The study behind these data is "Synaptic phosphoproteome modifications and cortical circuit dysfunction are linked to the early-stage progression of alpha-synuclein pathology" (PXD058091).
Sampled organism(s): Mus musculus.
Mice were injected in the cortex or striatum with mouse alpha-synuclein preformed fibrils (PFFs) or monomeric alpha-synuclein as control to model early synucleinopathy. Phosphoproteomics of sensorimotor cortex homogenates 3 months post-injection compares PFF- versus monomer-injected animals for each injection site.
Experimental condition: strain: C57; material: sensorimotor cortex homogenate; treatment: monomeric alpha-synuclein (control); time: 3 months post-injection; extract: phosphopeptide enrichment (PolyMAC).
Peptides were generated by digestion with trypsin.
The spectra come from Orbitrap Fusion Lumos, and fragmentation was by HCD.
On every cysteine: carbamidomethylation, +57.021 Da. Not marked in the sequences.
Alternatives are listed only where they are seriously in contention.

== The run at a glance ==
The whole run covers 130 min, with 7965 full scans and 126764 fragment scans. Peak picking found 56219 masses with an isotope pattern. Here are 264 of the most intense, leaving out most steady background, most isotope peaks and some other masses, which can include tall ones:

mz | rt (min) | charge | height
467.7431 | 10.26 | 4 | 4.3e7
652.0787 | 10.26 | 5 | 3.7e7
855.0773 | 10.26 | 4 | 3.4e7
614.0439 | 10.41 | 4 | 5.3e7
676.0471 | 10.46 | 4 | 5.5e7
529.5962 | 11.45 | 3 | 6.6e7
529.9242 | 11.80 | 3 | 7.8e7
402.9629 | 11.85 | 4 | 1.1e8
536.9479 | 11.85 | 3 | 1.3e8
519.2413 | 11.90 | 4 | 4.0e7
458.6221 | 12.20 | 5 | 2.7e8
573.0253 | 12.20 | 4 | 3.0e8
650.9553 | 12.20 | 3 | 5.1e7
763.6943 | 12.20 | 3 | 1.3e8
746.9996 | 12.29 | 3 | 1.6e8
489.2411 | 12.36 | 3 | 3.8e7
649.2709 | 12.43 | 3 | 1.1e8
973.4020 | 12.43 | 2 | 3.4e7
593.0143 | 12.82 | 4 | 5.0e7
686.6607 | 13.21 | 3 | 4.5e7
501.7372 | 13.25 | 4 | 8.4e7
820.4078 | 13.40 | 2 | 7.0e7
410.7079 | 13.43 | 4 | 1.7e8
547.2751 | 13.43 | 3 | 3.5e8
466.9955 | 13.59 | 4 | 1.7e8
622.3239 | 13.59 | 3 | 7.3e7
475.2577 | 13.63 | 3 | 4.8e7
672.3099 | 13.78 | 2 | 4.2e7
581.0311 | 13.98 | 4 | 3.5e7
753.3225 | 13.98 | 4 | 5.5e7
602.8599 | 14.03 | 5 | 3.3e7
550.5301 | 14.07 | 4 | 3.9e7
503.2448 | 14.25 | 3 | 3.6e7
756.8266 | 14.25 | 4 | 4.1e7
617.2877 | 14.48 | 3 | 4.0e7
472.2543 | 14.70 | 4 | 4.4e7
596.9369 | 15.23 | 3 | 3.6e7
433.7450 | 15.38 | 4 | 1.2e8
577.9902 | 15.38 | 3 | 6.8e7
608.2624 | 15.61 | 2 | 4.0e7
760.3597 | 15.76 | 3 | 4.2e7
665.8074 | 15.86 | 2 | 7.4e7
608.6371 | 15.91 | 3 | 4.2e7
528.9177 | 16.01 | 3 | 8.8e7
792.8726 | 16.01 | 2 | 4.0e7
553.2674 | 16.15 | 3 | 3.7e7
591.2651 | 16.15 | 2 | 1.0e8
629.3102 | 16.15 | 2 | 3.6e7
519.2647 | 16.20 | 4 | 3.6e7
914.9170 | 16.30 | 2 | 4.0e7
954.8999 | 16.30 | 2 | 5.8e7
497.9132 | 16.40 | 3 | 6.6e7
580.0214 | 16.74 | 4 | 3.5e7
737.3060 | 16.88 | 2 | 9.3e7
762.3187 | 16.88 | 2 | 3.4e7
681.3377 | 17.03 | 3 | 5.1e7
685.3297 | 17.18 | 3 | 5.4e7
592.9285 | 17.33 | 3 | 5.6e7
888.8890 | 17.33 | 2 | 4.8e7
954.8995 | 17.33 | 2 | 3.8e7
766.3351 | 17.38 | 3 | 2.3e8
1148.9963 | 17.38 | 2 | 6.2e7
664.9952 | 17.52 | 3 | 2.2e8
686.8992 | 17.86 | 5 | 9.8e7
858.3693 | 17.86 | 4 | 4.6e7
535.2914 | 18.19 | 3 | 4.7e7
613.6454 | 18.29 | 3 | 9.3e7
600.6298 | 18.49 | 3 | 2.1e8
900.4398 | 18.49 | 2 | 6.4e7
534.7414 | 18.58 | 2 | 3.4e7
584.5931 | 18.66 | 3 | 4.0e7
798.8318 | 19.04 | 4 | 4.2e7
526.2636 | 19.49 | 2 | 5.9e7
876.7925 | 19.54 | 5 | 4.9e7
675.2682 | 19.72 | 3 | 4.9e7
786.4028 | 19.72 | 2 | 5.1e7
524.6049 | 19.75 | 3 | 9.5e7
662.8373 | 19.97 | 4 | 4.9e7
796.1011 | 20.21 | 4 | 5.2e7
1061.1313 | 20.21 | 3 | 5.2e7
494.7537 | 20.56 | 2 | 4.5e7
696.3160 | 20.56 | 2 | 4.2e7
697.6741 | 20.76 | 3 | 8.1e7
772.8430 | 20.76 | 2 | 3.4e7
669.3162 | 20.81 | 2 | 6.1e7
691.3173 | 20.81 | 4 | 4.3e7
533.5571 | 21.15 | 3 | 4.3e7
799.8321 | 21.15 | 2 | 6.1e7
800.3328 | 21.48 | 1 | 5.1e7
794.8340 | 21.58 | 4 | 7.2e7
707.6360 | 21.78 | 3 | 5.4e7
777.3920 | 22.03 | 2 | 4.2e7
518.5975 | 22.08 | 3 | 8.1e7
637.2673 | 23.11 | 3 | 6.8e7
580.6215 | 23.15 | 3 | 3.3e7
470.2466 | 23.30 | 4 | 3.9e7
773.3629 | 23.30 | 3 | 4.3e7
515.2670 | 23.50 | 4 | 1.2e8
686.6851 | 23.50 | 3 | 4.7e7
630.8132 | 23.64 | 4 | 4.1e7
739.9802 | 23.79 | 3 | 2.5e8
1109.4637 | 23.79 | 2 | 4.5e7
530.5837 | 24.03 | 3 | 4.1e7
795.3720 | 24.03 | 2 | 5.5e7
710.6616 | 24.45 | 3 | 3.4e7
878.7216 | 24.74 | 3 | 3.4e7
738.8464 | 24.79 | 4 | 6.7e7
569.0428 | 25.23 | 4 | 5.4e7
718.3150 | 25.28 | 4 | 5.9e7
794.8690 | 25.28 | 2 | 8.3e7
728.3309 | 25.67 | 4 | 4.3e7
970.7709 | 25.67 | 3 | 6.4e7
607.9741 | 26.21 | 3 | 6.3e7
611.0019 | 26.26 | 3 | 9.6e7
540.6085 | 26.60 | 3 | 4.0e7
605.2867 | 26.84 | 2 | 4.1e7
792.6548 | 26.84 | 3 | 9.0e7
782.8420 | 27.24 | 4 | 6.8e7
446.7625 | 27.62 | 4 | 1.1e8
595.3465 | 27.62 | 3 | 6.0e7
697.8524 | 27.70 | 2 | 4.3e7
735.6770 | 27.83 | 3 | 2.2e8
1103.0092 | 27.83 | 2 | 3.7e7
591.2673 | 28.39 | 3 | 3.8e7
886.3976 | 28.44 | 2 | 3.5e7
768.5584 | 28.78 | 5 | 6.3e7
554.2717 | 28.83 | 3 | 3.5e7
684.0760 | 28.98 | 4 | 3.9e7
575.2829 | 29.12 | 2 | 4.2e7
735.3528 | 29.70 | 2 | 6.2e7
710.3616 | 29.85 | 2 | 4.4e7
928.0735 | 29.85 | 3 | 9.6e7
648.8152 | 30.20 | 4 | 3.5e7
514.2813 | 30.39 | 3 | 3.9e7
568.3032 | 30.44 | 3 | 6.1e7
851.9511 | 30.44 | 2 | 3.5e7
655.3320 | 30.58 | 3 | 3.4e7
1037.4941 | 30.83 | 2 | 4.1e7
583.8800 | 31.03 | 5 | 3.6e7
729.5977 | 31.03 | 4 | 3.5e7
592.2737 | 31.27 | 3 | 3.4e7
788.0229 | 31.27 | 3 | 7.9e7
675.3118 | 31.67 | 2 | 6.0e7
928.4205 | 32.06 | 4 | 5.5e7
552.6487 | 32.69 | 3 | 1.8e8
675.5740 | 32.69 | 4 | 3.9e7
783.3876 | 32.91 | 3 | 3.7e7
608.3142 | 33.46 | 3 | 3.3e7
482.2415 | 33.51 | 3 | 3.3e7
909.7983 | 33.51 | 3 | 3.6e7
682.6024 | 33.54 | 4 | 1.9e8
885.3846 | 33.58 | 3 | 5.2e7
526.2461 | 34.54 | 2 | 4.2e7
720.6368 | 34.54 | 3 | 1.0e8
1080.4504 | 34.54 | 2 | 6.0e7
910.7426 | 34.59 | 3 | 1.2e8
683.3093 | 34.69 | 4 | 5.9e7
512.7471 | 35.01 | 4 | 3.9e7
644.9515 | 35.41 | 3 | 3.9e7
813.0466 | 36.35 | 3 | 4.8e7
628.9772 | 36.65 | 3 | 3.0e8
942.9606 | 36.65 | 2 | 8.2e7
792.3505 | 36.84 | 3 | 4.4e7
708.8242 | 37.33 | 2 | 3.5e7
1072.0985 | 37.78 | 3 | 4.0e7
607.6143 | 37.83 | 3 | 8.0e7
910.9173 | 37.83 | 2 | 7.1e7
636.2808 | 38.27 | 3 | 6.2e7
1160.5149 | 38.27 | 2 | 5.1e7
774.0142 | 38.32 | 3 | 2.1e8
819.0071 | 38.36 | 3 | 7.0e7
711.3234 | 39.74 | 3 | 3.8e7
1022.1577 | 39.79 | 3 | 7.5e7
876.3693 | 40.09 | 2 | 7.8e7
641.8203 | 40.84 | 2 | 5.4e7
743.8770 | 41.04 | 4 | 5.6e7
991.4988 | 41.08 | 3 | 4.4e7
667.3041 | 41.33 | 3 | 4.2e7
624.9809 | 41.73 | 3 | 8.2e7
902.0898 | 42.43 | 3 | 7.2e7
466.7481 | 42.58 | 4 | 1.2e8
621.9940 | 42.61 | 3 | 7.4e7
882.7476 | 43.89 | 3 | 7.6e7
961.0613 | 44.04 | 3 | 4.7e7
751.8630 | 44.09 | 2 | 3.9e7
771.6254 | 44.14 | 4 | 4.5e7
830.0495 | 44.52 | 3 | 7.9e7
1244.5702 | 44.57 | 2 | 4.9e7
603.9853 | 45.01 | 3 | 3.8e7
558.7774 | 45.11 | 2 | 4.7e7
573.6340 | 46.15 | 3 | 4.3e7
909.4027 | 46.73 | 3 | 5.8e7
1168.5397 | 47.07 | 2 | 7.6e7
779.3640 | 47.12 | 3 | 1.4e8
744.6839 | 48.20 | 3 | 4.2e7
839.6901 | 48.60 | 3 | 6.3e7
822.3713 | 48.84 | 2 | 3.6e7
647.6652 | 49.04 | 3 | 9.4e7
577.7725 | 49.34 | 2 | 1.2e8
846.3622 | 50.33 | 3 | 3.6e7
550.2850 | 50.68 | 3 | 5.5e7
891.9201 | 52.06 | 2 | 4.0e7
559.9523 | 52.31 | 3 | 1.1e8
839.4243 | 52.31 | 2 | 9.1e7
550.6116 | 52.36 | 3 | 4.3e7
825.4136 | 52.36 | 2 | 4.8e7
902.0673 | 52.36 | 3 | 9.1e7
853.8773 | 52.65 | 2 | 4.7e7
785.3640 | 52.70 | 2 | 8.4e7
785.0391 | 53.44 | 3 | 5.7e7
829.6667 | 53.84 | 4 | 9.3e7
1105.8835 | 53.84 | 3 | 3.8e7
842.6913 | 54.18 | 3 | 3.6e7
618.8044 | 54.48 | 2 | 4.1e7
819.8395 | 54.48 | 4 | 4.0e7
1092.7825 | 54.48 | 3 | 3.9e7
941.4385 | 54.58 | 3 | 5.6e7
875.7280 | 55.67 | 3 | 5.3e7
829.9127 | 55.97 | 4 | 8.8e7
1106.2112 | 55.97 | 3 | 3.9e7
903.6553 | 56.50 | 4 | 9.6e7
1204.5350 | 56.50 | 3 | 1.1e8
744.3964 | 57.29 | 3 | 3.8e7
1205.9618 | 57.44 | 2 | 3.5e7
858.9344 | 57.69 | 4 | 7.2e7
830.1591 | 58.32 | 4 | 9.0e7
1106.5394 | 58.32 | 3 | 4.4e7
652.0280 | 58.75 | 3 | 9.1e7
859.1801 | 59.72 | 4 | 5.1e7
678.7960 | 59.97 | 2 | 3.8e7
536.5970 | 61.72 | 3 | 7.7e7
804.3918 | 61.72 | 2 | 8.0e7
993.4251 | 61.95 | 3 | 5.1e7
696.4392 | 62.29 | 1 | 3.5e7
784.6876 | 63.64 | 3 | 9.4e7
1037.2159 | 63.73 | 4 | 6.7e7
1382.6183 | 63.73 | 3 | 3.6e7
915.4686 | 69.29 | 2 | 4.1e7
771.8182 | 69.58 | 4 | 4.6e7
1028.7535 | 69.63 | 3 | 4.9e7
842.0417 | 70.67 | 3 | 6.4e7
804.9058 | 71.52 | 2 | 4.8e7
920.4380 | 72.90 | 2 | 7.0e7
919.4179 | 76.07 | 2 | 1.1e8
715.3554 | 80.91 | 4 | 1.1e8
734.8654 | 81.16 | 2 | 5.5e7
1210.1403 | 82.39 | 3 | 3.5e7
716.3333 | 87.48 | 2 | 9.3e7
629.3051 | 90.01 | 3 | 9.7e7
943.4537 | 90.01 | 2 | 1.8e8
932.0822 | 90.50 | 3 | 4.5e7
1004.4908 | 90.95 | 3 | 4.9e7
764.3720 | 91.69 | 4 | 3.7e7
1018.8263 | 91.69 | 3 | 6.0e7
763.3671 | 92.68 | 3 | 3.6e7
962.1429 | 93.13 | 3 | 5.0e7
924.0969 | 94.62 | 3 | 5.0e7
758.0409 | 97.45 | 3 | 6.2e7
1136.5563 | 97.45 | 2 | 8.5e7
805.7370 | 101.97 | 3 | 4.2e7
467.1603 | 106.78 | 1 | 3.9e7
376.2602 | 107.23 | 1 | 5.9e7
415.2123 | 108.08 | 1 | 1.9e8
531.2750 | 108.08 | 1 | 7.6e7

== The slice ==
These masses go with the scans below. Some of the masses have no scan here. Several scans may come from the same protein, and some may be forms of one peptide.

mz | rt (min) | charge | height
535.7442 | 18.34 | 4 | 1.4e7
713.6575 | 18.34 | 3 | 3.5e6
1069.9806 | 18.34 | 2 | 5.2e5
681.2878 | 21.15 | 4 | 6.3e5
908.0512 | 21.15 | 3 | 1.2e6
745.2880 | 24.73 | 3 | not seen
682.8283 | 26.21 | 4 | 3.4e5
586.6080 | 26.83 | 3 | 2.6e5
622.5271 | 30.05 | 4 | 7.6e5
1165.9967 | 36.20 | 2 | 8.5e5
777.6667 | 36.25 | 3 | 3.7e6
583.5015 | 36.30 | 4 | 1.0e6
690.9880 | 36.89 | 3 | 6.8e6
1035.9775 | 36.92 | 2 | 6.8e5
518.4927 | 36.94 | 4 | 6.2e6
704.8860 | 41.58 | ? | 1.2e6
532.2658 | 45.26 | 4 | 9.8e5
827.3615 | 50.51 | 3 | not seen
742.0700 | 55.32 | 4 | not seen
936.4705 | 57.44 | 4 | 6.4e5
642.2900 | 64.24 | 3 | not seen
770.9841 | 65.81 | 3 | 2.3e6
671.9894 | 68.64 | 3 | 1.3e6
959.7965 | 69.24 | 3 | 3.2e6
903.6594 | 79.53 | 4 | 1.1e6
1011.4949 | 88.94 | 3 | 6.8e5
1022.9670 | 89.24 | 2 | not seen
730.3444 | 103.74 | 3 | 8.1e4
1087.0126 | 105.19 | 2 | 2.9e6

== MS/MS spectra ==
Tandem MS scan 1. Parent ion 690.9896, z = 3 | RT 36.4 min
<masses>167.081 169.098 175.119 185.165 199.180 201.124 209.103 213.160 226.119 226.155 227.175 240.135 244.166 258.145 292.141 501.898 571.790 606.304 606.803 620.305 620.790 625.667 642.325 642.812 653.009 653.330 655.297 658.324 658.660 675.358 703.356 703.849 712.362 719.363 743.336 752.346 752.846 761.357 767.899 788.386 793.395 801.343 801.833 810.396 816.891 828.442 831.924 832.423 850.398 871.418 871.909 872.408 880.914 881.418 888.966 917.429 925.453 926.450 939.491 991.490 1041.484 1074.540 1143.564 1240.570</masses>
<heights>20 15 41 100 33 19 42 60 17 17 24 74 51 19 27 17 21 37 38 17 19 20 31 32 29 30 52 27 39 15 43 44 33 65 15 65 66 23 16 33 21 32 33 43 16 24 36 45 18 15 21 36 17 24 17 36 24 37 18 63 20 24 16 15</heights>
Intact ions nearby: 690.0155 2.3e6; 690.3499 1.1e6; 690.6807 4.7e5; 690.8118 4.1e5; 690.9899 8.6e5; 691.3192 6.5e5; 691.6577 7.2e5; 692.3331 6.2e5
Matched peaks: y1 (175.119); a2 (185.165); b2 (213.160); y9-H3PO4^2 (571.790); y9^2 (620.790); y10-H3PO4^2 (655.297); p-H3PO4^3 (658.324); p-H3PO4^3 isotope (658.660); y5 (719.363); y12-H3PO4^2 (752.346); y12-H3PO4^2 isotope (752.846); y6-H3PO4 (788.386); y12^2 (801.343); y14-H3PO4^2 (880.914); y14-H3PO4^2 isotope (881.418); y7-H3PO4 (917.429); y9 (1240.570)
Interpretation: VLEKPPS(ph)PKES(ph)PHFYR, 99%
Protein: Junctophilin-1 (Jph1, Q9ET80)

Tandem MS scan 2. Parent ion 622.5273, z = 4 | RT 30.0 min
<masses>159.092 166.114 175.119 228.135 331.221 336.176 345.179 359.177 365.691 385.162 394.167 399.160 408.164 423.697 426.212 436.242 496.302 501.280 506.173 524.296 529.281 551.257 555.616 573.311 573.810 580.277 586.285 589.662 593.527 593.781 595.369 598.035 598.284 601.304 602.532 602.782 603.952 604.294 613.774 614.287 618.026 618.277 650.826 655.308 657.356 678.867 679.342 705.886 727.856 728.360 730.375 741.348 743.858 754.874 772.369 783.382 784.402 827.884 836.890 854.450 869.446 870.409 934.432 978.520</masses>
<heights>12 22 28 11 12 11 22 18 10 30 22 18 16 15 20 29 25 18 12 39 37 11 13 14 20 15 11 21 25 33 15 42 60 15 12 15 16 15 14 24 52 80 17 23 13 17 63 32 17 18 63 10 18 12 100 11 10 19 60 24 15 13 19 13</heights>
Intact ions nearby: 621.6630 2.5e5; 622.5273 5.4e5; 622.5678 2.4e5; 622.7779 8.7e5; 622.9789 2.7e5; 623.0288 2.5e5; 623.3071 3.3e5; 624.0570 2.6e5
Matched peaks: imm(W) (159.092); y2^2 (166.114); y1 (175.119); y2 (331.221); b7-H3PO4^2 (359.177); b7-H2O^2 (399.160); b7^2 (408.164); b8-H3PO4^2 (423.697); b4-H3PO4 (426.212); y8^2 (436.242); b4-H2O (506.173); y9^2 (529.281); p-H3PO4^4 (598.035); p-H3PO4^4 isotope (598.284); y17^3 (603.952); p-H2O^4 (618.026); p-NH3^4 (618.277); y12^2 (650.826); y19^3 (655.308); y13^2 (679.342); y14^2 (743.858); y15^2 (772.369); y16-H2O^2 (827.884); y16^2 (836.890); y8-NH3 (854.450)
Interpretation: EARS(ph)PGHEGEGGGEWPGISGERR, 99%
Protein: non-specific serine/threonine protein kinase (Lmtk3, A0A3B2WCD2)

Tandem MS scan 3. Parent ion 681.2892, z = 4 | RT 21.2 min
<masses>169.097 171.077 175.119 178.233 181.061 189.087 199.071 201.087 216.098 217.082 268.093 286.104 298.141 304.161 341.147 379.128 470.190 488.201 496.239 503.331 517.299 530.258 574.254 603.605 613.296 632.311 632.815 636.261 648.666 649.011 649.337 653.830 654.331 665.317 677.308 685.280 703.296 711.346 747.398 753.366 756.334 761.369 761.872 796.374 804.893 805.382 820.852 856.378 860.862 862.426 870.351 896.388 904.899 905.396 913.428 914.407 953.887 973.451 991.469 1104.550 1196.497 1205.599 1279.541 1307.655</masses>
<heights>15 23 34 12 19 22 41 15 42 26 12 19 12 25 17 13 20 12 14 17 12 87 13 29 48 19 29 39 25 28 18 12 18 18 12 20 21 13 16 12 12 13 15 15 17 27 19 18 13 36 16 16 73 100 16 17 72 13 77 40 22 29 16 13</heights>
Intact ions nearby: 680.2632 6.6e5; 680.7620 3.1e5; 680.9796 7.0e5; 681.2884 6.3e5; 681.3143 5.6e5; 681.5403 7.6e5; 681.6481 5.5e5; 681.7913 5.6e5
Matched peaks: y1 (175.119); b2-NH3 (199.071); b2 (216.098); internal-PAE (298.141); y2 (304.161); y4 (530.258); b6 (574.254); y5-H3PO4 (613.296); y15^3 (636.261); b7-H2O (685.280); b7 (703.296); y12-H3PO4^2 (756.334); y13-H3PO4^2 (820.852); y14-H3PO4^2 (856.378); y15-H3PO4^2 (904.899); y15-H3PO4^2 isotope (905.396); b9 (913.428); y15^2 (953.887)
Interpretation: SQEGTAEIPAECQEEHSKT(ph)PEER, 95%
Protein: 182 kDa tankyrase-1-binding protein (Tnks1bp1, P58871)
Probable second peptide in the scan: ESSESTNTTIEDEDTKVR, charge 3, m/z 680.98; its peaks: b2 (217.082); y4 (503.331); y6 (747.398); y7 (862.426); y8 (991.469); y9 (1104.550); y10 (1205.599)

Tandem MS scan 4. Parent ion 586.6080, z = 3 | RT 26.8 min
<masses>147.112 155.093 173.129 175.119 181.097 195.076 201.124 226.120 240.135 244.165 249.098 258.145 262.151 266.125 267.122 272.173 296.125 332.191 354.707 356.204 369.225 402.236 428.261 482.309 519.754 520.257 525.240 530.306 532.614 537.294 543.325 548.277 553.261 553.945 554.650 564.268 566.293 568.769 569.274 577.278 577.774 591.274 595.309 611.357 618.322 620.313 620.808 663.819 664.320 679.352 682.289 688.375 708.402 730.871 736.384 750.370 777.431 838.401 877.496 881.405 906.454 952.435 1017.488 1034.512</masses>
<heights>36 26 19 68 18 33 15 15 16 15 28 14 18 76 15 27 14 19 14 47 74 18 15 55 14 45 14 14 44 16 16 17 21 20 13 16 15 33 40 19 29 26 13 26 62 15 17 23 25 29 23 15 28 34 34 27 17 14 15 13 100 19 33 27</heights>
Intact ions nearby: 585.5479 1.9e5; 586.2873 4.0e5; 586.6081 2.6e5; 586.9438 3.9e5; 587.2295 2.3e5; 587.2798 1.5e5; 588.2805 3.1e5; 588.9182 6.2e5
Matched peaks: y1 (175.119); y2 (272.173); y6^2 (354.707); b3 (356.204); y3 (369.225); y4 (482.309); b10-H3PO4^2 (525.240); p-H3PO4^3 (553.945); y5 (611.357); b6 (679.352); y6 (708.402); y13-H3PO4^2 (730.871); b7 (736.384); y7-H3PO4 (777.431); b9-H3PO4 (952.435)
Interpretation: AQRPPEGM(ox)S(ph)PELPPR, 99%
Protein: non-specific serine/threonine protein kinase (Lmtk3, A0A3B2WCD2)

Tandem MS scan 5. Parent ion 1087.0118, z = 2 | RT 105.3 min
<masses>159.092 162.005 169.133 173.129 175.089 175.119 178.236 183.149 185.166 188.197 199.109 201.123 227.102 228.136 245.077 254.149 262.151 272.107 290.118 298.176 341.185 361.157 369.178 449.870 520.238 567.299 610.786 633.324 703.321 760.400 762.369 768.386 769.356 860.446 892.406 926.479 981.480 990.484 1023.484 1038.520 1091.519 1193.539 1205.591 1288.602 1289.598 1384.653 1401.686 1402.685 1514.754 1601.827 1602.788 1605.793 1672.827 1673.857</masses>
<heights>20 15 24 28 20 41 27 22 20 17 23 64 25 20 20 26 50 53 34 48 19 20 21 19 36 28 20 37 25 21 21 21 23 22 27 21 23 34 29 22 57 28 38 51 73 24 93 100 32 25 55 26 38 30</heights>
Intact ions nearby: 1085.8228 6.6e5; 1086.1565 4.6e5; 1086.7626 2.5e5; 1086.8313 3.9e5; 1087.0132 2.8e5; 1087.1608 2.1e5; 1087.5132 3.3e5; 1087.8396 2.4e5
Matched peaks: a2 (175.089); y1 (175.119); y2 (262.151); b3-H2O (272.107); b3 (290.118); y4 (520.238); y5 (633.324); y6 (762.369); y8 (990.484); y9 (1091.519); y11-H3PO4 (1288.602); y11-H3PO4 isotope (1289.598); y12-H3PO4 (1401.686); y12-H3PO4 isotope (1402.685); y13-H3PO4 (1514.754); y14-H3PO4 (1601.827); y15-H3PO4 (1672.827)
Interpretation: AMSIASILT(ph)NTVEELEESR, 80%; AMSIASILTNT(ph)VEELEESR, 15%
Protein: Sodium channel protein type 1 subunit alpha (Scn1a, A2APX8)

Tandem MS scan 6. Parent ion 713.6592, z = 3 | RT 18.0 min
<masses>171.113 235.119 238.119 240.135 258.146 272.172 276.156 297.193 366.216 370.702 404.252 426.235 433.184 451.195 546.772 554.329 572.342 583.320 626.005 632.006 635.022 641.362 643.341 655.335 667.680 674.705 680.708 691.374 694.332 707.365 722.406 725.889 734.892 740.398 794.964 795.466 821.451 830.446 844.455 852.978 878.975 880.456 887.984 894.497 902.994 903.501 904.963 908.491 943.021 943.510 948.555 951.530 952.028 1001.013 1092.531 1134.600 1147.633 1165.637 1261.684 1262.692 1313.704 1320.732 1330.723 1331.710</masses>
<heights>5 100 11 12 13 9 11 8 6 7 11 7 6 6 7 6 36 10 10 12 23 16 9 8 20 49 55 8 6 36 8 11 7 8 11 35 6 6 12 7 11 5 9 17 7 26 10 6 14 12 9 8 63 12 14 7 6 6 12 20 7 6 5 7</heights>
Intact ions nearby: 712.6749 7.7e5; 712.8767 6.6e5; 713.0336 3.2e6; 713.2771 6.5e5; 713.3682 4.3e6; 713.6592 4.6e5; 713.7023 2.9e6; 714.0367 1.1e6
Matched peaks: y2 (272.172); y6^2 (370.702); y10-H3PO4^2 (546.772); y5 (643.341); b8 (694.332); y6 (740.398); y8-H3PO4 (880.456); y10-H3PO4 (1092.531)
Interpretation: GGHGAINSPSAPDAS(ph)PPHHPR, 90%
Protein: non-specific serine/threonine protein kinase (Lmtk3, A0A3B2WCD2)

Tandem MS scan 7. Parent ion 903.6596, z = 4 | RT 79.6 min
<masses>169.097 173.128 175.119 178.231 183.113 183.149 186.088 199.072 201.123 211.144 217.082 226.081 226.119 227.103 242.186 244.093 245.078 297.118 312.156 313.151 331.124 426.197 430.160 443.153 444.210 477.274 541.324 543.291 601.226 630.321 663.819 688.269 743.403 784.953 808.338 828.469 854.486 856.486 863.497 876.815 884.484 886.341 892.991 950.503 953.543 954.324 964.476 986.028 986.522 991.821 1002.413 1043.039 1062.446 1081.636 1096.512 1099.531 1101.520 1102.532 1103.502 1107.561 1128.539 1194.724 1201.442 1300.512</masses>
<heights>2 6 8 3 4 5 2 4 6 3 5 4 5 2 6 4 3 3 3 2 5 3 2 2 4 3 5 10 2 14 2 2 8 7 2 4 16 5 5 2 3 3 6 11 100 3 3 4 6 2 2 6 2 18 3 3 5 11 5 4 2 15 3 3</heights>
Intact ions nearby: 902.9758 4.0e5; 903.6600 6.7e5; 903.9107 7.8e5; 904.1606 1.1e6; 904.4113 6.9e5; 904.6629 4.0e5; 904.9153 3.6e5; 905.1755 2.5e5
Matched peaks: internal-PA (169.097); a2 (173.128); y1 (175.119); b2-H2O (183.113); internal-PL-CO (183.149); internal-NA (186.088); internal-SE-H2O (199.072); b2 (201.123); internal-PL (211.144); internal-SE (217.082); internal-EN-H2O (226.081); internal-LK (242.186); internal-EN (244.093); internal-DE (245.078); b3-H2O (312.156); internal-SEN (331.124); b4-H2O (426.197); b4 (444.210); y9^2 (477.274); y10^2 (541.324); y5 (543.291); b10-H3PO4^2 (601.226); y6 (630.321); y7 (743.403); y15^2 (784.953); y16^2 (828.469); y8 (856.486); y17-NH3^2 (884.484); y17^2 (892.991); y18^2 (950.503); y9 (953.543); y19^2 (986.028); y19^2 isotope (986.522); y20^2 (1043.039); y10 (1081.636); y21^2 (1107.561); y11 (1194.724); b10-H3PO4 (1201.442); b11-H3PO4 (1300.512)
Interpretation: ISENYS(ph)DKS(ph)DVENADESSSSILKPLISPAAER, 55%; ISENY(ph)SDKS(ph)DVENADESSSSILKPLISPAAER, 20%; ISENY(ph)S(ph)DKSDVENADESSSSILKPLISPAAER, 15%
Protein: Electrogenic sodium bicarbonate cotransporter 1 (Slc4a4, O88343)

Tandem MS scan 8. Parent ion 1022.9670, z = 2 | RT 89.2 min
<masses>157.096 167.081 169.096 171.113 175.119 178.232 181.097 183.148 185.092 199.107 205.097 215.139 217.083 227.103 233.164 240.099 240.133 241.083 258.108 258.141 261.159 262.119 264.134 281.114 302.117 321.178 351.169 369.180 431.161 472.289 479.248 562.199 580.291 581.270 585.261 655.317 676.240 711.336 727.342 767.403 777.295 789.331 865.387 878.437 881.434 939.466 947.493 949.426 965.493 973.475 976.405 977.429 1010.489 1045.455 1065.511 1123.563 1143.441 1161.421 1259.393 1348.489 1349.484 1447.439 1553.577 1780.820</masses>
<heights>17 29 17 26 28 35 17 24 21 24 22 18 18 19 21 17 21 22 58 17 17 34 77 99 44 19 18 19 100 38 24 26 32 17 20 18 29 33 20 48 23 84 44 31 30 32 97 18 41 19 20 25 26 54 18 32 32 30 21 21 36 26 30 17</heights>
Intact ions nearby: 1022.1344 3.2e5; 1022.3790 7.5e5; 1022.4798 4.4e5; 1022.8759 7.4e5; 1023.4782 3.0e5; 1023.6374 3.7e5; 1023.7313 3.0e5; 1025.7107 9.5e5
Matched peaks: a2 (157.096); b2-H2O (167.081); b2 (185.092); b3-H2O (264.134); y3 (321.178); b4-H2O (351.169); b4 (369.180); y5 (479.248); y6 (580.291); y7 (711.336); y9 (881.434); p-H3PO4^2 (973.475); y10 (1010.489); b11-H3PO4 (1065.511); y11 (1123.563)
Interpretation: SPPSGSQS(ph)LLEGIMTASSSK picked at isotope +1, 55%; S(ph)PPSGSQSLLEGIMTASSSK picked at isotope +1, 15%; SPPSGS(ph)QSLLEGIMTASSSK picked at isotope +1, 15%
Protein: 182 kDa tankyrase-1-binding protein (Tnks1bp1, P58871)

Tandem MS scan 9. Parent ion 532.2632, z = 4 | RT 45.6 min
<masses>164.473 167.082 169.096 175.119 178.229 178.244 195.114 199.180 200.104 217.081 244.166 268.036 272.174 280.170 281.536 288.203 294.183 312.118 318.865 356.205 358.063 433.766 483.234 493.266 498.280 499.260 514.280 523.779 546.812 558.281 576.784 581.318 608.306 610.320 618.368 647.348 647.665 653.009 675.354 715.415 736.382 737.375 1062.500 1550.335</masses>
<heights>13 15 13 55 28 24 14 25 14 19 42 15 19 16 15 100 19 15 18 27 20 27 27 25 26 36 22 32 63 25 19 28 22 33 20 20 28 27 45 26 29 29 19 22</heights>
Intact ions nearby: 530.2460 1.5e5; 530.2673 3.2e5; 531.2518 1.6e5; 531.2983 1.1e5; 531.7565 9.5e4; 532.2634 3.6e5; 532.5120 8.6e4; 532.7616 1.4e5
Compared with scan 4, the neutral mass is about 368.22 Da heavier. Shared peaks include that scan's b3, b7 and y1.
Matched peaks: y1 (175.119); b2 (200.104); y4^2 (280.170); y2 (288.203); b3 (356.205); y7^2 (433.766); y12^3 (483.234); y8^2 (498.280); y9^2 (546.812); y10-H3PO4^2 (581.318); y12-H3PO4^2 (675.354); b7 (736.382)
Interpretation: AQRPPEGMS(ph)PELPPRDLR, 99%
Protein: non-specific serine/threonine protein kinase (Lmtk3, A0A3B2WCD2)

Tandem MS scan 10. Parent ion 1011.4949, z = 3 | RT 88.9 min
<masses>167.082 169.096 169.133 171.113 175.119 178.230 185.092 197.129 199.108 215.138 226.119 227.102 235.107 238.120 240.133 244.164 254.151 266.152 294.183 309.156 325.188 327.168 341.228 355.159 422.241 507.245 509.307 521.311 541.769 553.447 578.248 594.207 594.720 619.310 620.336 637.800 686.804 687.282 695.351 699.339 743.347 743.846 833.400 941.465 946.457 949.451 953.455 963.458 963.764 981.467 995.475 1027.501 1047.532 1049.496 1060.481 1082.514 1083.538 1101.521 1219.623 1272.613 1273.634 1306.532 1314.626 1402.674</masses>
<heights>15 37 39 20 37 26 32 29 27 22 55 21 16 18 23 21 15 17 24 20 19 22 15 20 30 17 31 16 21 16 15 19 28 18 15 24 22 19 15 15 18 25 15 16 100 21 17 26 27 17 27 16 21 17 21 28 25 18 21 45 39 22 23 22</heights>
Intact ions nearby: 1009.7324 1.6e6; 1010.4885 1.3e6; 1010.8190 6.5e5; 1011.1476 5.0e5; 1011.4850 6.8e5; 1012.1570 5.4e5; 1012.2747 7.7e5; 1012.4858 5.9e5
Matched peaks: y1 (175.119); y4^2 (266.152); y10^2 (619.310); b15^2 (833.400); b17^2 (941.465); b8 (953.455); y17-H2O^2 (981.467); y19^2 (1083.538); y10-H2O (1219.623)
Interpretation: LDLPALY(ph)SVSAKTPEESCAQIFREAR picked at isotope +1, 25%; LDLPALYSVSAKT(ph)PEESCAQIFREAR picked at isotope +1, 15%; LDLPALYSVS(ph)AKTPEESCAQIFREAR picked at isotope +1, 5%
Protein: ATPase family, AAA domain containing 2B (Atad2b, E9Q166), if the peptide is right

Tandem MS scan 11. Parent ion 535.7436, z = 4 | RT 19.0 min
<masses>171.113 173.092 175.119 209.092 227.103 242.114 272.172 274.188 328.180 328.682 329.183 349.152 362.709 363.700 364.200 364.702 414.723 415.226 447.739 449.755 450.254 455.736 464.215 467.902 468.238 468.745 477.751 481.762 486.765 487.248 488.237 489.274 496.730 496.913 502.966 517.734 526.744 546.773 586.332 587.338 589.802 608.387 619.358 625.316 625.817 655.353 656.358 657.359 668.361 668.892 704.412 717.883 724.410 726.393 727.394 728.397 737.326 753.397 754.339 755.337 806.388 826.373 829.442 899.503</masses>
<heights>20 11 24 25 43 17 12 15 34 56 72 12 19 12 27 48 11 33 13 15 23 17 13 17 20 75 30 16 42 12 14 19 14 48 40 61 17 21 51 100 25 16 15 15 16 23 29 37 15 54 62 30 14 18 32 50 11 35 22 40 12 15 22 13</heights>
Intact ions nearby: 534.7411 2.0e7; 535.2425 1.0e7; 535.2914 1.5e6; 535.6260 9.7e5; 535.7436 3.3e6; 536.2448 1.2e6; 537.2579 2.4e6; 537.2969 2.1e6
Matched peaks: no assignments
Interpretation: no reliable match

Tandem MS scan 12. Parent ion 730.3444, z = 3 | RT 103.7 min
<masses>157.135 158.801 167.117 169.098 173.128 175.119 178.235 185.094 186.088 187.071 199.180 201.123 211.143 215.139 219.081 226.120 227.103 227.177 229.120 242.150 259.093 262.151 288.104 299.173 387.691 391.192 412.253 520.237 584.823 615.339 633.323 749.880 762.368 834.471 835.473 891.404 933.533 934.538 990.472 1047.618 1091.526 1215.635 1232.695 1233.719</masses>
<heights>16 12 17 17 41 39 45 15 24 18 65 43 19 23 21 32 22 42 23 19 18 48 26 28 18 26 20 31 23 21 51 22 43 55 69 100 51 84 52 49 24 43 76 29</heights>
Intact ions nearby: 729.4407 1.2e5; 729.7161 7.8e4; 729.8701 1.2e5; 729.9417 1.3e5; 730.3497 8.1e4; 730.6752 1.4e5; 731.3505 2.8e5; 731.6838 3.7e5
Matched peaks: y1 (175.119); b2 (219.081); y2 (262.151); b3-H2O (288.104); y3 (391.192); y4 (520.237); y5 (633.323); y6 (762.368); y7 (891.404); y8 (990.472); y9 (1091.526)
Interpretation: AM(ox)SIAS(ph)ILTNTVEELEESR, 45%; AM(ox)S(ph)IASILTNTVEELEESR, 35%; AM(ox)SIASILT(ph)NTVEELEESR, 15%
Protein: Sodium channel protein type 1 subunit alpha (Scn1a, A2APX8)

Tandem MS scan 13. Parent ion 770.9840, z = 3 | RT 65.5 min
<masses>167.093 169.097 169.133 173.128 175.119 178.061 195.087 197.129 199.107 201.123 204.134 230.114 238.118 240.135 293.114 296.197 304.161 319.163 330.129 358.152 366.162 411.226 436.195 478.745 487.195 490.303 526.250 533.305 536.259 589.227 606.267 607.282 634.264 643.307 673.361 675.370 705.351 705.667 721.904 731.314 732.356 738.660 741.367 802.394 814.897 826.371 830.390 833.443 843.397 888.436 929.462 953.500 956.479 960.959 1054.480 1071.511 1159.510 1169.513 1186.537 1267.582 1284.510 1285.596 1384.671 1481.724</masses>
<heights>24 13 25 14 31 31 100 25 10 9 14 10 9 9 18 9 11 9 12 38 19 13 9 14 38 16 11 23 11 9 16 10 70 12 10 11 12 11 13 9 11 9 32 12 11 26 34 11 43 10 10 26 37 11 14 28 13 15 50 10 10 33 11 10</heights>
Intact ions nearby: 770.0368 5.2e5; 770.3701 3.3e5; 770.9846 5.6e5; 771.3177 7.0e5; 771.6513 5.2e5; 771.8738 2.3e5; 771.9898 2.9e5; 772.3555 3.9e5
Matched peaks: a2 (167.093); y1 (175.119); b2 (195.087); internal-PVV (296.197); y2 (304.161); internal-VDD (330.129); b3 (358.152); b6^2 (366.162); internal-PVVD (411.226); b4 (487.195); internal-PVVDD (526.250); y4 (533.305); a5 (606.267); b5 (634.264); y6 (705.351); b6 (731.314); a7 (802.394); b7 (830.390); b8 (929.462); b10 (1159.510); y11-H3PO4 (1284.510)
Interpretation: GHYEFPVVDDLS(ph)S(ph)GDTKER, 99%
Protein: UPF0606 protein KIAA1549 (Kiaa1549, Q68FD9)

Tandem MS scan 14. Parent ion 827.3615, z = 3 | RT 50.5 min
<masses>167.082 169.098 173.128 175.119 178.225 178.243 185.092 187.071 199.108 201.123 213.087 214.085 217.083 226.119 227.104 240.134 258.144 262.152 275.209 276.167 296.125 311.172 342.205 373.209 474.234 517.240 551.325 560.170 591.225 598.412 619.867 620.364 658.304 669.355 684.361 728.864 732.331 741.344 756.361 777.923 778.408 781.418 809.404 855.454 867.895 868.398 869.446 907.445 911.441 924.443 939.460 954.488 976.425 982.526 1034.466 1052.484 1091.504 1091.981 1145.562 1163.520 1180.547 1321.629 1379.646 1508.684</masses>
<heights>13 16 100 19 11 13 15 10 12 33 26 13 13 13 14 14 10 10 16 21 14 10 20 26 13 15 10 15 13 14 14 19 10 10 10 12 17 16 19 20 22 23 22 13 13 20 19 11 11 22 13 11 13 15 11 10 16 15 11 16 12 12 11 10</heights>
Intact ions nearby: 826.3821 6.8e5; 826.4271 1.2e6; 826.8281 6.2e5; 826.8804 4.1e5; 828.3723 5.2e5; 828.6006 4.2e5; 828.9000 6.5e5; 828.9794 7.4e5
Matched peaks: a2 (173.128); b2 (201.123); y2 (275.209); y4^2 (276.167); y4 (551.325); y6 (809.404); y14^2 (867.895); y14^2 isotope (868.398); y7 (924.443); y8-H2O (1034.466); y8 (1052.484); y9-NH3 (1163.520); y9 (1180.547); y11 (1379.646); y12 (1508.684)
Interpretation: SLSSGFS(ph)PEEAQQQDEEFEKK, 60%; SLSS(ph)GFSPEEAQQQDEEFEKK, 15%; SLS(ph)SGFSPEEAQQQDEEFEKK, 15%
Protein: 182 kDa tankyrase-1-binding protein (Tnks1bp1, P58871)

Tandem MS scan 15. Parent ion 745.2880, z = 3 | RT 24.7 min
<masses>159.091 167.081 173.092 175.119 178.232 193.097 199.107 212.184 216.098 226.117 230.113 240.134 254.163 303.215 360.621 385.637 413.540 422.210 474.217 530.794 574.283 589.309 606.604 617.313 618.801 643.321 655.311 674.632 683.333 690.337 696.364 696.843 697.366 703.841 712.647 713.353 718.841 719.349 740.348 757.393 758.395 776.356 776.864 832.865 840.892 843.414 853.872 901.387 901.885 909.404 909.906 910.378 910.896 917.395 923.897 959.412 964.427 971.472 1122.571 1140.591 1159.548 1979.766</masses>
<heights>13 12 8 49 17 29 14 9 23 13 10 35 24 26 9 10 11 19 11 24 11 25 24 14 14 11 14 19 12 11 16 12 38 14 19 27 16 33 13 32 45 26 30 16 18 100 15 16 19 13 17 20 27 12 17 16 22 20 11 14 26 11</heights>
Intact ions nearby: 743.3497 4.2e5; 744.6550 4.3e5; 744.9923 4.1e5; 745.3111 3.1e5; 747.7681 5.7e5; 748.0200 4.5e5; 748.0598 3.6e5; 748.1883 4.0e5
Matched peaks: y1 (175.119); a2 (193.097); y2 (303.215); y9^2 (618.801); y10^2 (683.333); y11^2 (718.841); y12^2 (776.356); y12^2 isotope (776.864)
Interpretation: GYS(ph)S(ph)QDAEEQDREFEKR, 60%; GY(ph)SS(ph)QDAEEQDREFEKR, 15%; GY(ph)S(ph)SQDAEEQDREFEKR, 15%
Protein: 182 kDa tankyrase-1-binding protein (Tnks1bp1, P58871)

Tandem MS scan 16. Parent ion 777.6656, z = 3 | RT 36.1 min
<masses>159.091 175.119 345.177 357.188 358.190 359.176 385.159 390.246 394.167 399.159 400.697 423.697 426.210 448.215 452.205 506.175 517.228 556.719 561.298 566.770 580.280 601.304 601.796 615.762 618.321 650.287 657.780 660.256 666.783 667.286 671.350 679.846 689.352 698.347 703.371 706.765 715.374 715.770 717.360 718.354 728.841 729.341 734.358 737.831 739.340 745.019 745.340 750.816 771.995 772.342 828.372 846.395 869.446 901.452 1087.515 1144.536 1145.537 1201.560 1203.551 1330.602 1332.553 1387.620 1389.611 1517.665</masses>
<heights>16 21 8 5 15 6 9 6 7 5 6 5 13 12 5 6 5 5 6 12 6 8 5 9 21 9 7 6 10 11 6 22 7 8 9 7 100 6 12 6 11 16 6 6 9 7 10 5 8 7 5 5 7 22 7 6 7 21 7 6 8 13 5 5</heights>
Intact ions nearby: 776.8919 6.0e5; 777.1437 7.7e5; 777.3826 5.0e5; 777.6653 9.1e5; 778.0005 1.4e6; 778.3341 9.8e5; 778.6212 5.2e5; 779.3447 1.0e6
Matched peaks: imm(W) (159.091); y1 (175.119); b3 (357.188); y7^2 (358.190); b7-H3PO4^2 (359.176); b7-H2O^2 (399.159); b8-H3PO4^2 (423.697); b4-H3PO4 (426.210); y4 (448.215); b9-H3PO4^2 (452.205); b4-H2O (506.175); y5 (561.298); b6-H3PO4 (580.280); y6 (618.321); b6-H2O (660.256); b14-H3PO4^2 (666.783); b14-H3PO4^2 isotope (667.286); y7-NH3 (698.347); b14-H2O^2 (706.765); y7 (715.374); b14^2 (715.770); p-NH3^3 (771.995); y8 (901.452); y10 (1087.515); y11 (1144.536); y11 isotope (1145.537); y12 (1201.560); y13 (1330.602); b14-H3PO4 (1332.553); y14 (1387.620)
Interpretation: EARS(ph)PGHEGEGGGEWPGISGER, 99%
Protein: non-specific serine/threonine protein kinase (Lmtk3, A0A3B2WCD2)

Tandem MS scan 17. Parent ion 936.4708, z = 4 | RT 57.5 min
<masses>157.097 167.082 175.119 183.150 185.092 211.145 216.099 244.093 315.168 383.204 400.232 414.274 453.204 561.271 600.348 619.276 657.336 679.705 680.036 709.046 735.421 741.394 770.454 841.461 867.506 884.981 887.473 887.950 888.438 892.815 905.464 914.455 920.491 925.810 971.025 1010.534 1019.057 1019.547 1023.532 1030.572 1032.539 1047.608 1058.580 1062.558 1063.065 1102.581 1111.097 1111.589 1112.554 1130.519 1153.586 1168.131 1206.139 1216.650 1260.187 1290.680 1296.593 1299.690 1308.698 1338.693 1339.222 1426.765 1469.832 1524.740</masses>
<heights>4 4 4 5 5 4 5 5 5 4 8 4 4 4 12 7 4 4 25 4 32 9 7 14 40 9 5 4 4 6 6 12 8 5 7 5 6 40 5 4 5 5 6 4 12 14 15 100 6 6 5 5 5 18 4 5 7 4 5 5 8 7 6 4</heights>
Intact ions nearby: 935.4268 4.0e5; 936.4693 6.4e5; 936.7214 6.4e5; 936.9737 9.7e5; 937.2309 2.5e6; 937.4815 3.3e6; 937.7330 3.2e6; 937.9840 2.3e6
Matched peaks: y1 (175.119); a3 (216.099); b3 (244.093); y3-NH3 (383.204); y3 (400.232); y5 (600.348); y7 (770.454); y8 (867.506); y20^2 (1058.580); y23-H3PO4^2 (1206.139)
Interpretation: GEGVSQVGPGTPPAPES(ph)PRKPISGVQGNDPGISLPQR, 50%; GEGVS(ph)QVGPGTPPAPESPRKPISGVQGNDPGISLPQR, 25%; GEGVSQVGPGT(ph)PPAPESPRKPISGVQGNDPGISLPQR, 10%
Protein: 182 kDa tankyrase-1-binding protein (Tnks1bp1, P58871)

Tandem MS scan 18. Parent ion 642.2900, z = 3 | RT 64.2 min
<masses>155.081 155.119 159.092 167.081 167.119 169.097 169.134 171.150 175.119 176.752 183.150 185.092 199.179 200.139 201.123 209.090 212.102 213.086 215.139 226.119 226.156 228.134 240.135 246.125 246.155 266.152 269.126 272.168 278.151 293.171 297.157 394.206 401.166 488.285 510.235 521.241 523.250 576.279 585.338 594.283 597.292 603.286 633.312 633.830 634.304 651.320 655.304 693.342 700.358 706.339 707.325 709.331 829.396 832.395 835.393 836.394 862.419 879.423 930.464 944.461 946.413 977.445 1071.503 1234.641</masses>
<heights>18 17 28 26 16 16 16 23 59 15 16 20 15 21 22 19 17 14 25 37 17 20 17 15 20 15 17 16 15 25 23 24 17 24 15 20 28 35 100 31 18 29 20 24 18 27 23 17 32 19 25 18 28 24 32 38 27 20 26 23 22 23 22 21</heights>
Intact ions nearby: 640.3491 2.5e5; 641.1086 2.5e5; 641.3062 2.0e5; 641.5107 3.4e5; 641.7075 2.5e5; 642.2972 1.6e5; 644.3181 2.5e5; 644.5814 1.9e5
Matched peaks: y1 (175.119); y2 (246.155); y5^2 (293.171); y4 (488.285); y9-H2O^2 (521.241); y5 (585.338); b8-H3PO4 (655.304); y6 (700.358); y7 (829.396); y8 (930.464)
Interpretation: SSGSLS(ph)PGLETEDPLEAR, 60%; S(ph)SGSLSPGLETEDPLEAR, 15%; SSGS(ph)LSPGLETEDPLEAR, 10%; SS(ph)GSLSPGLETEDPLEAR, 5%
Protein: 182 kDa tankyrase-1-binding protein (Tnks1bp1, P58871)

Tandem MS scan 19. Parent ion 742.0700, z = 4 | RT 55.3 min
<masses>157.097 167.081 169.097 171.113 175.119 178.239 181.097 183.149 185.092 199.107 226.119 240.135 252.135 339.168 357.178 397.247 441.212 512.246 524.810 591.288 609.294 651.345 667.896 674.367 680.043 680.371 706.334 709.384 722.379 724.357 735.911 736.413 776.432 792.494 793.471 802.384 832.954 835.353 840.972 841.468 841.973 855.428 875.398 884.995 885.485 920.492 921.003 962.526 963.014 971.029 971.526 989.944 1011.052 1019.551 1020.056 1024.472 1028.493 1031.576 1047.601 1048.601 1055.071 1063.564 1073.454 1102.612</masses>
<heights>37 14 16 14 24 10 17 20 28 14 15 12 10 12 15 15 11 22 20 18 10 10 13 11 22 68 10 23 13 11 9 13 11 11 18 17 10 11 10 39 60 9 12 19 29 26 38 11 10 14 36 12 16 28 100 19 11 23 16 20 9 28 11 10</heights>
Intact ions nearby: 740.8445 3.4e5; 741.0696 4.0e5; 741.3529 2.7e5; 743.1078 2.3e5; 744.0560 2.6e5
Matched peaks: b2 (169.097); y1 (175.119); b5 (441.212); b6 (512.246); b7-H2O (591.288); b7 (609.294); b8 (722.379); y6 (802.384)
Interpretation: APQSGAPLPSSGNEQHS(ph)S(ph)ASIFEHVDR, 25%; APQSGAPLPSSGNEQHS(ph)SAS(ph)IFEHVDR, 25%; APQSGAPLPSSGNEQHSS(ph)AS(ph)IFEHVDR, 15%; APQSGAPLPS(ph)S(ph)GNEQHSSASIFEHVDR, 10%
Protein: UPF0606 protein KIAA1549 (Kiaa1549, Q68FD9), if the peptide is right

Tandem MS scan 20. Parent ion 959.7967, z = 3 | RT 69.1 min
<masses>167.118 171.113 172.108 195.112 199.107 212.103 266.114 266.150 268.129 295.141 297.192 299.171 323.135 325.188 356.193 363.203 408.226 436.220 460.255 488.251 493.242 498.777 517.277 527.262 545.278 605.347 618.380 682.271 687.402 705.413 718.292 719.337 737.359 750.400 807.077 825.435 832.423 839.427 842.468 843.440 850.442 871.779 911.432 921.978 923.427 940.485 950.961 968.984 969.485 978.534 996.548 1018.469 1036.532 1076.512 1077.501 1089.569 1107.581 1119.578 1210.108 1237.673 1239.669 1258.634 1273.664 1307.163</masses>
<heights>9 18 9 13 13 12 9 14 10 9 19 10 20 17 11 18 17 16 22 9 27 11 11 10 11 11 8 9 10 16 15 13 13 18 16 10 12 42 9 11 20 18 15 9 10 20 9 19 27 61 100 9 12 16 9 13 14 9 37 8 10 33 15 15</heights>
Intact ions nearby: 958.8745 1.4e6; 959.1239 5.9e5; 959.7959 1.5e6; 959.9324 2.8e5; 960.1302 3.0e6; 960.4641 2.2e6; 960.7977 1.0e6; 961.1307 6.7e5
Matched peaks: b2 (171.113); internal-GPG (212.103); b3 (299.171); internal-GPGL (325.188); b4 (356.193); b5-NH3 (436.220); internal-PGLGY (488.251); b6-NH3 (493.242); y10^2 (498.777); y6 (618.380); y7-H2O (687.402); y7 (705.413); y8 (842.468); b9 (843.440); b10 (940.485); y19-H3PO4^2 (968.984); y19-H3PO4^2 isotope (969.485); y10-H2O (978.534); y10 (996.548); y11-NH3 (1107.581)
Interpretation: GLQGPGLGYPTSS(ph)TEDLQPGHSSASLIK, 25%; GLQGPGLGYPTS(ph)STEDLQPGHSSASLIK, 25%; GLQGPGLGYPTSST(ph)EDLQPGHSSASLIK, 20%; GLQGPGLGYPT(ph)SSTEDLQPGHSSASLIK, 15%
Protein: UPF0606 protein KIAA1549 (Kiaa1549, Q68FD9)

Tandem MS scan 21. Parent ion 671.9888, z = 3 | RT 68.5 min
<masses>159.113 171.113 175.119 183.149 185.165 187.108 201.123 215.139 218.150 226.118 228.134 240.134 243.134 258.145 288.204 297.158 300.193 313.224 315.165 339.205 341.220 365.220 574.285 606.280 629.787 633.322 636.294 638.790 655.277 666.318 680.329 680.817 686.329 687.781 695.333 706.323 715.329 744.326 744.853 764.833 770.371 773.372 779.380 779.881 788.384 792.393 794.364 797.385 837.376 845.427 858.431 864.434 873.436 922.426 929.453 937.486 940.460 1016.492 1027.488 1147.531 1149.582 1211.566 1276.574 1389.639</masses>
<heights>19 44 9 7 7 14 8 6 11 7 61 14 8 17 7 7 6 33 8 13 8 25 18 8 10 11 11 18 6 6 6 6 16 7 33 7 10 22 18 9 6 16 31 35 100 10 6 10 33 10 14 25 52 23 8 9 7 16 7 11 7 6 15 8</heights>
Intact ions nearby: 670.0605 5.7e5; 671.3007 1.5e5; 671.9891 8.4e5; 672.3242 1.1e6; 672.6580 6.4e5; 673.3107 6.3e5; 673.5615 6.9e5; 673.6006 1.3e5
Matched peaks: internal-SV-CO (159.113); b2 (171.113); internal-SV (187.108); y2-NH3 (201.123); internal-LE-CO (215.139); y2 (218.150); b3 (228.134); internal-GIS-H2O (240.134); internal-LE (243.134); internal-GIS (258.145); internal-ISV (300.193); a4 (313.224); b4 (341.220); y3 (365.220); y6-H3PO4 (636.294); y11-H3PO4^2 (638.790); p-NH3^3 (666.318); y11^2 (687.781); y12-H3PO4^2 (695.333); y12^2 (744.326); y14-H3PO4^2 (788.384); y7-H3PO4 (792.393); y14^2 (837.376); y16-H3PO4^2 (873.436); y16^2 (922.426); y8-H3PO4 (929.453); y9-H3PO4 (1016.492); y10-H3PO4 (1147.531); y11-H3PO4 (1276.574)
Interpretation: GLGISVLEMSHRSS(ph)DFAK, 50%; GLGISVLEMSHRS(ph)SDFAK, 50%
Protein: Phosphoserine aminotransferase (Psat1, Q99K85)

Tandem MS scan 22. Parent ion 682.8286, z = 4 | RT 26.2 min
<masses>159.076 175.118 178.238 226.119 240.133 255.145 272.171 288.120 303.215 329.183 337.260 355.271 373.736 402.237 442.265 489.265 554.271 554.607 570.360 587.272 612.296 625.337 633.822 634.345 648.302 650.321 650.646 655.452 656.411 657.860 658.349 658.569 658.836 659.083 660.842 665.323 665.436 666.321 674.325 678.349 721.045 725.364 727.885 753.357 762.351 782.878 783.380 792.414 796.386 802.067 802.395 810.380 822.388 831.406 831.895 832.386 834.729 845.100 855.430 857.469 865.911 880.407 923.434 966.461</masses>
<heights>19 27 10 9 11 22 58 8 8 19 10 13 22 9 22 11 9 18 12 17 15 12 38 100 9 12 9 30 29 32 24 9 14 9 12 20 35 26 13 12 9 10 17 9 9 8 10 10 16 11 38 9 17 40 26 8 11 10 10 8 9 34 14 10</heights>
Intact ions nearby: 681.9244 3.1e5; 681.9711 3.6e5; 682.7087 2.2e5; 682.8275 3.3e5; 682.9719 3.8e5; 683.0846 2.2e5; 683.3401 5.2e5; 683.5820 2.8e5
Matched peaks: no assignments
Interpretation: no confident match

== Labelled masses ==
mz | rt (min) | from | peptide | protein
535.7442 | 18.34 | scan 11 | unlabelled | -
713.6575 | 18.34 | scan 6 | GGHGAINSPSAPDAS(ph)PPHHPR | Lmtk3
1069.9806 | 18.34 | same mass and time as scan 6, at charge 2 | GGHGAINSPSAPDAS(ph)PPHHPR | Lmtk3
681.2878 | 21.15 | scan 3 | SQEGTAEIPAECQEEHSKT(ph)PEER | Tnks1bp1
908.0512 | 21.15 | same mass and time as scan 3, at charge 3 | SQEGTAEIPAECQEEHSKT(ph)PEER | Tnks1bp1
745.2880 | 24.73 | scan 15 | GYS(ph)S(ph)QDAEEQDREFEKR (site uncertain) | Tnks1bp1
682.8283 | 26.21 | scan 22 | unlabelled | -
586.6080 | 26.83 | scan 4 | AQRPPEGM(ox)S(ph)PELPPR | Lmtk3
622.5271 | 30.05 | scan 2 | EARS(ph)PGHEGEGGGEWPGISGERR | Lmtk3
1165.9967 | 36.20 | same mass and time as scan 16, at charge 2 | EARS(ph)PGHEGEGGGEWPGISGER | Lmtk3
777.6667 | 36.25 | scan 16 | EARS(ph)PGHEGEGGGEWPGISGER | Lmtk3
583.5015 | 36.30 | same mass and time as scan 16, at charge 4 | EARS(ph)PGHEGEGGGEWPGISGER | Lmtk3
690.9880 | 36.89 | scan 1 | VLEKPPS(ph)PKES(ph)PHFYR | Jph1
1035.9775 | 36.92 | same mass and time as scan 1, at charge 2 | VLEKPPS(ph)PKES(ph)PHFYR | Jph1
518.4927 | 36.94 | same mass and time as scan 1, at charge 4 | VLEKPPS(ph)PKES(ph)PHFYR | Jph1
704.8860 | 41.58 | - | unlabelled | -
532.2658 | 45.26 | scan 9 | AQRPPEGMS(ph)PELPPRDLR | Lmtk3
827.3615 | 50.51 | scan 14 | SLSSGFS(ph)PEEAQQQDEEFEKK (site uncertain) | Tnks1bp1
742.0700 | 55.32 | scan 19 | APQSGAPLPSSGNEQHS(ph)S(ph)ASIFEHVDR (only a guess) | Kiaa1549, if the peptide is right
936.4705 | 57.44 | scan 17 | GEGVSQVGPGTPPAPES(ph)PRKPISGVQGNDPGISLPQR (site uncertain) | Tnks1bp1
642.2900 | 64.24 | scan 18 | SSGSLS(ph)PGLETEDPLEAR (site uncertain) | Tnks1bp1
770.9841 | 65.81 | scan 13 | GHYEFPVVDDLS(ph)S(ph)GDTKER | Kiaa1549
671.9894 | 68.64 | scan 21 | GLGISVLEMSHRSS(ph)DFAK (site uncertain) | Psat1
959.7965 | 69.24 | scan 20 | GLQGPGLGYPTSS(ph)TEDLQPGHSSASLIK (site uncertain) | Kiaa1549
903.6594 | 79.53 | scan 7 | ISENYS(ph)DKS(ph)DVENADESSSSILKPLISPAAER (site uncertain) | Slc4a4
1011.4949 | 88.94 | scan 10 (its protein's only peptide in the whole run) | LDLPALY(ph)SVSAKTPEESCAQIFREAR picked at isotope +1 (only a guess) | Atad2b, if the peptide is right (rests on one peptide)
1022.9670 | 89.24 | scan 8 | SPPSGSQS(ph)LLEGIMTASSSK picked at isotope +1 (site uncertain) | Tnks1bp1
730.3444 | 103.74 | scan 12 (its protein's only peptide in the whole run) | AM(ox)SIAS(ph)ILTNTVEELEESR (site uncertain) | Scn1a (rests on one peptide)
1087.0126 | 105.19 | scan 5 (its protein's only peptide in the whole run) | AMSIASILT(ph)NTVEELEESR (site uncertain) | Scn1a (rests on one peptide)

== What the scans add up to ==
- Scans 2, 4, 6, 9 and 16: 5 peptides of non-specific serine/threonine protein kinase (Lmtk3, A0A3B2WCD2). These scans cover residues 224-241, 874-896 and 1287-1307 of its 1446 residues.
- Scans 3, 8, 14, 15, 17 and 18: 6 peptides of 182 kDa tankyrase-1-binding protein (Tnks1bp1, P58871). These scans cover residues 220-242, 523-559, 909-925, 974-994, 1370-1387 and 1437-1456 of its 1720 residues.
- Scans 13 and 20: 2 peptides of UPF0606 protein KIAA1549 (Kiaa1549, Q68FD9). These scans cover residues 1532-1550 and 1892-1919 of its 1940 residues. Scan 19 may belong here too.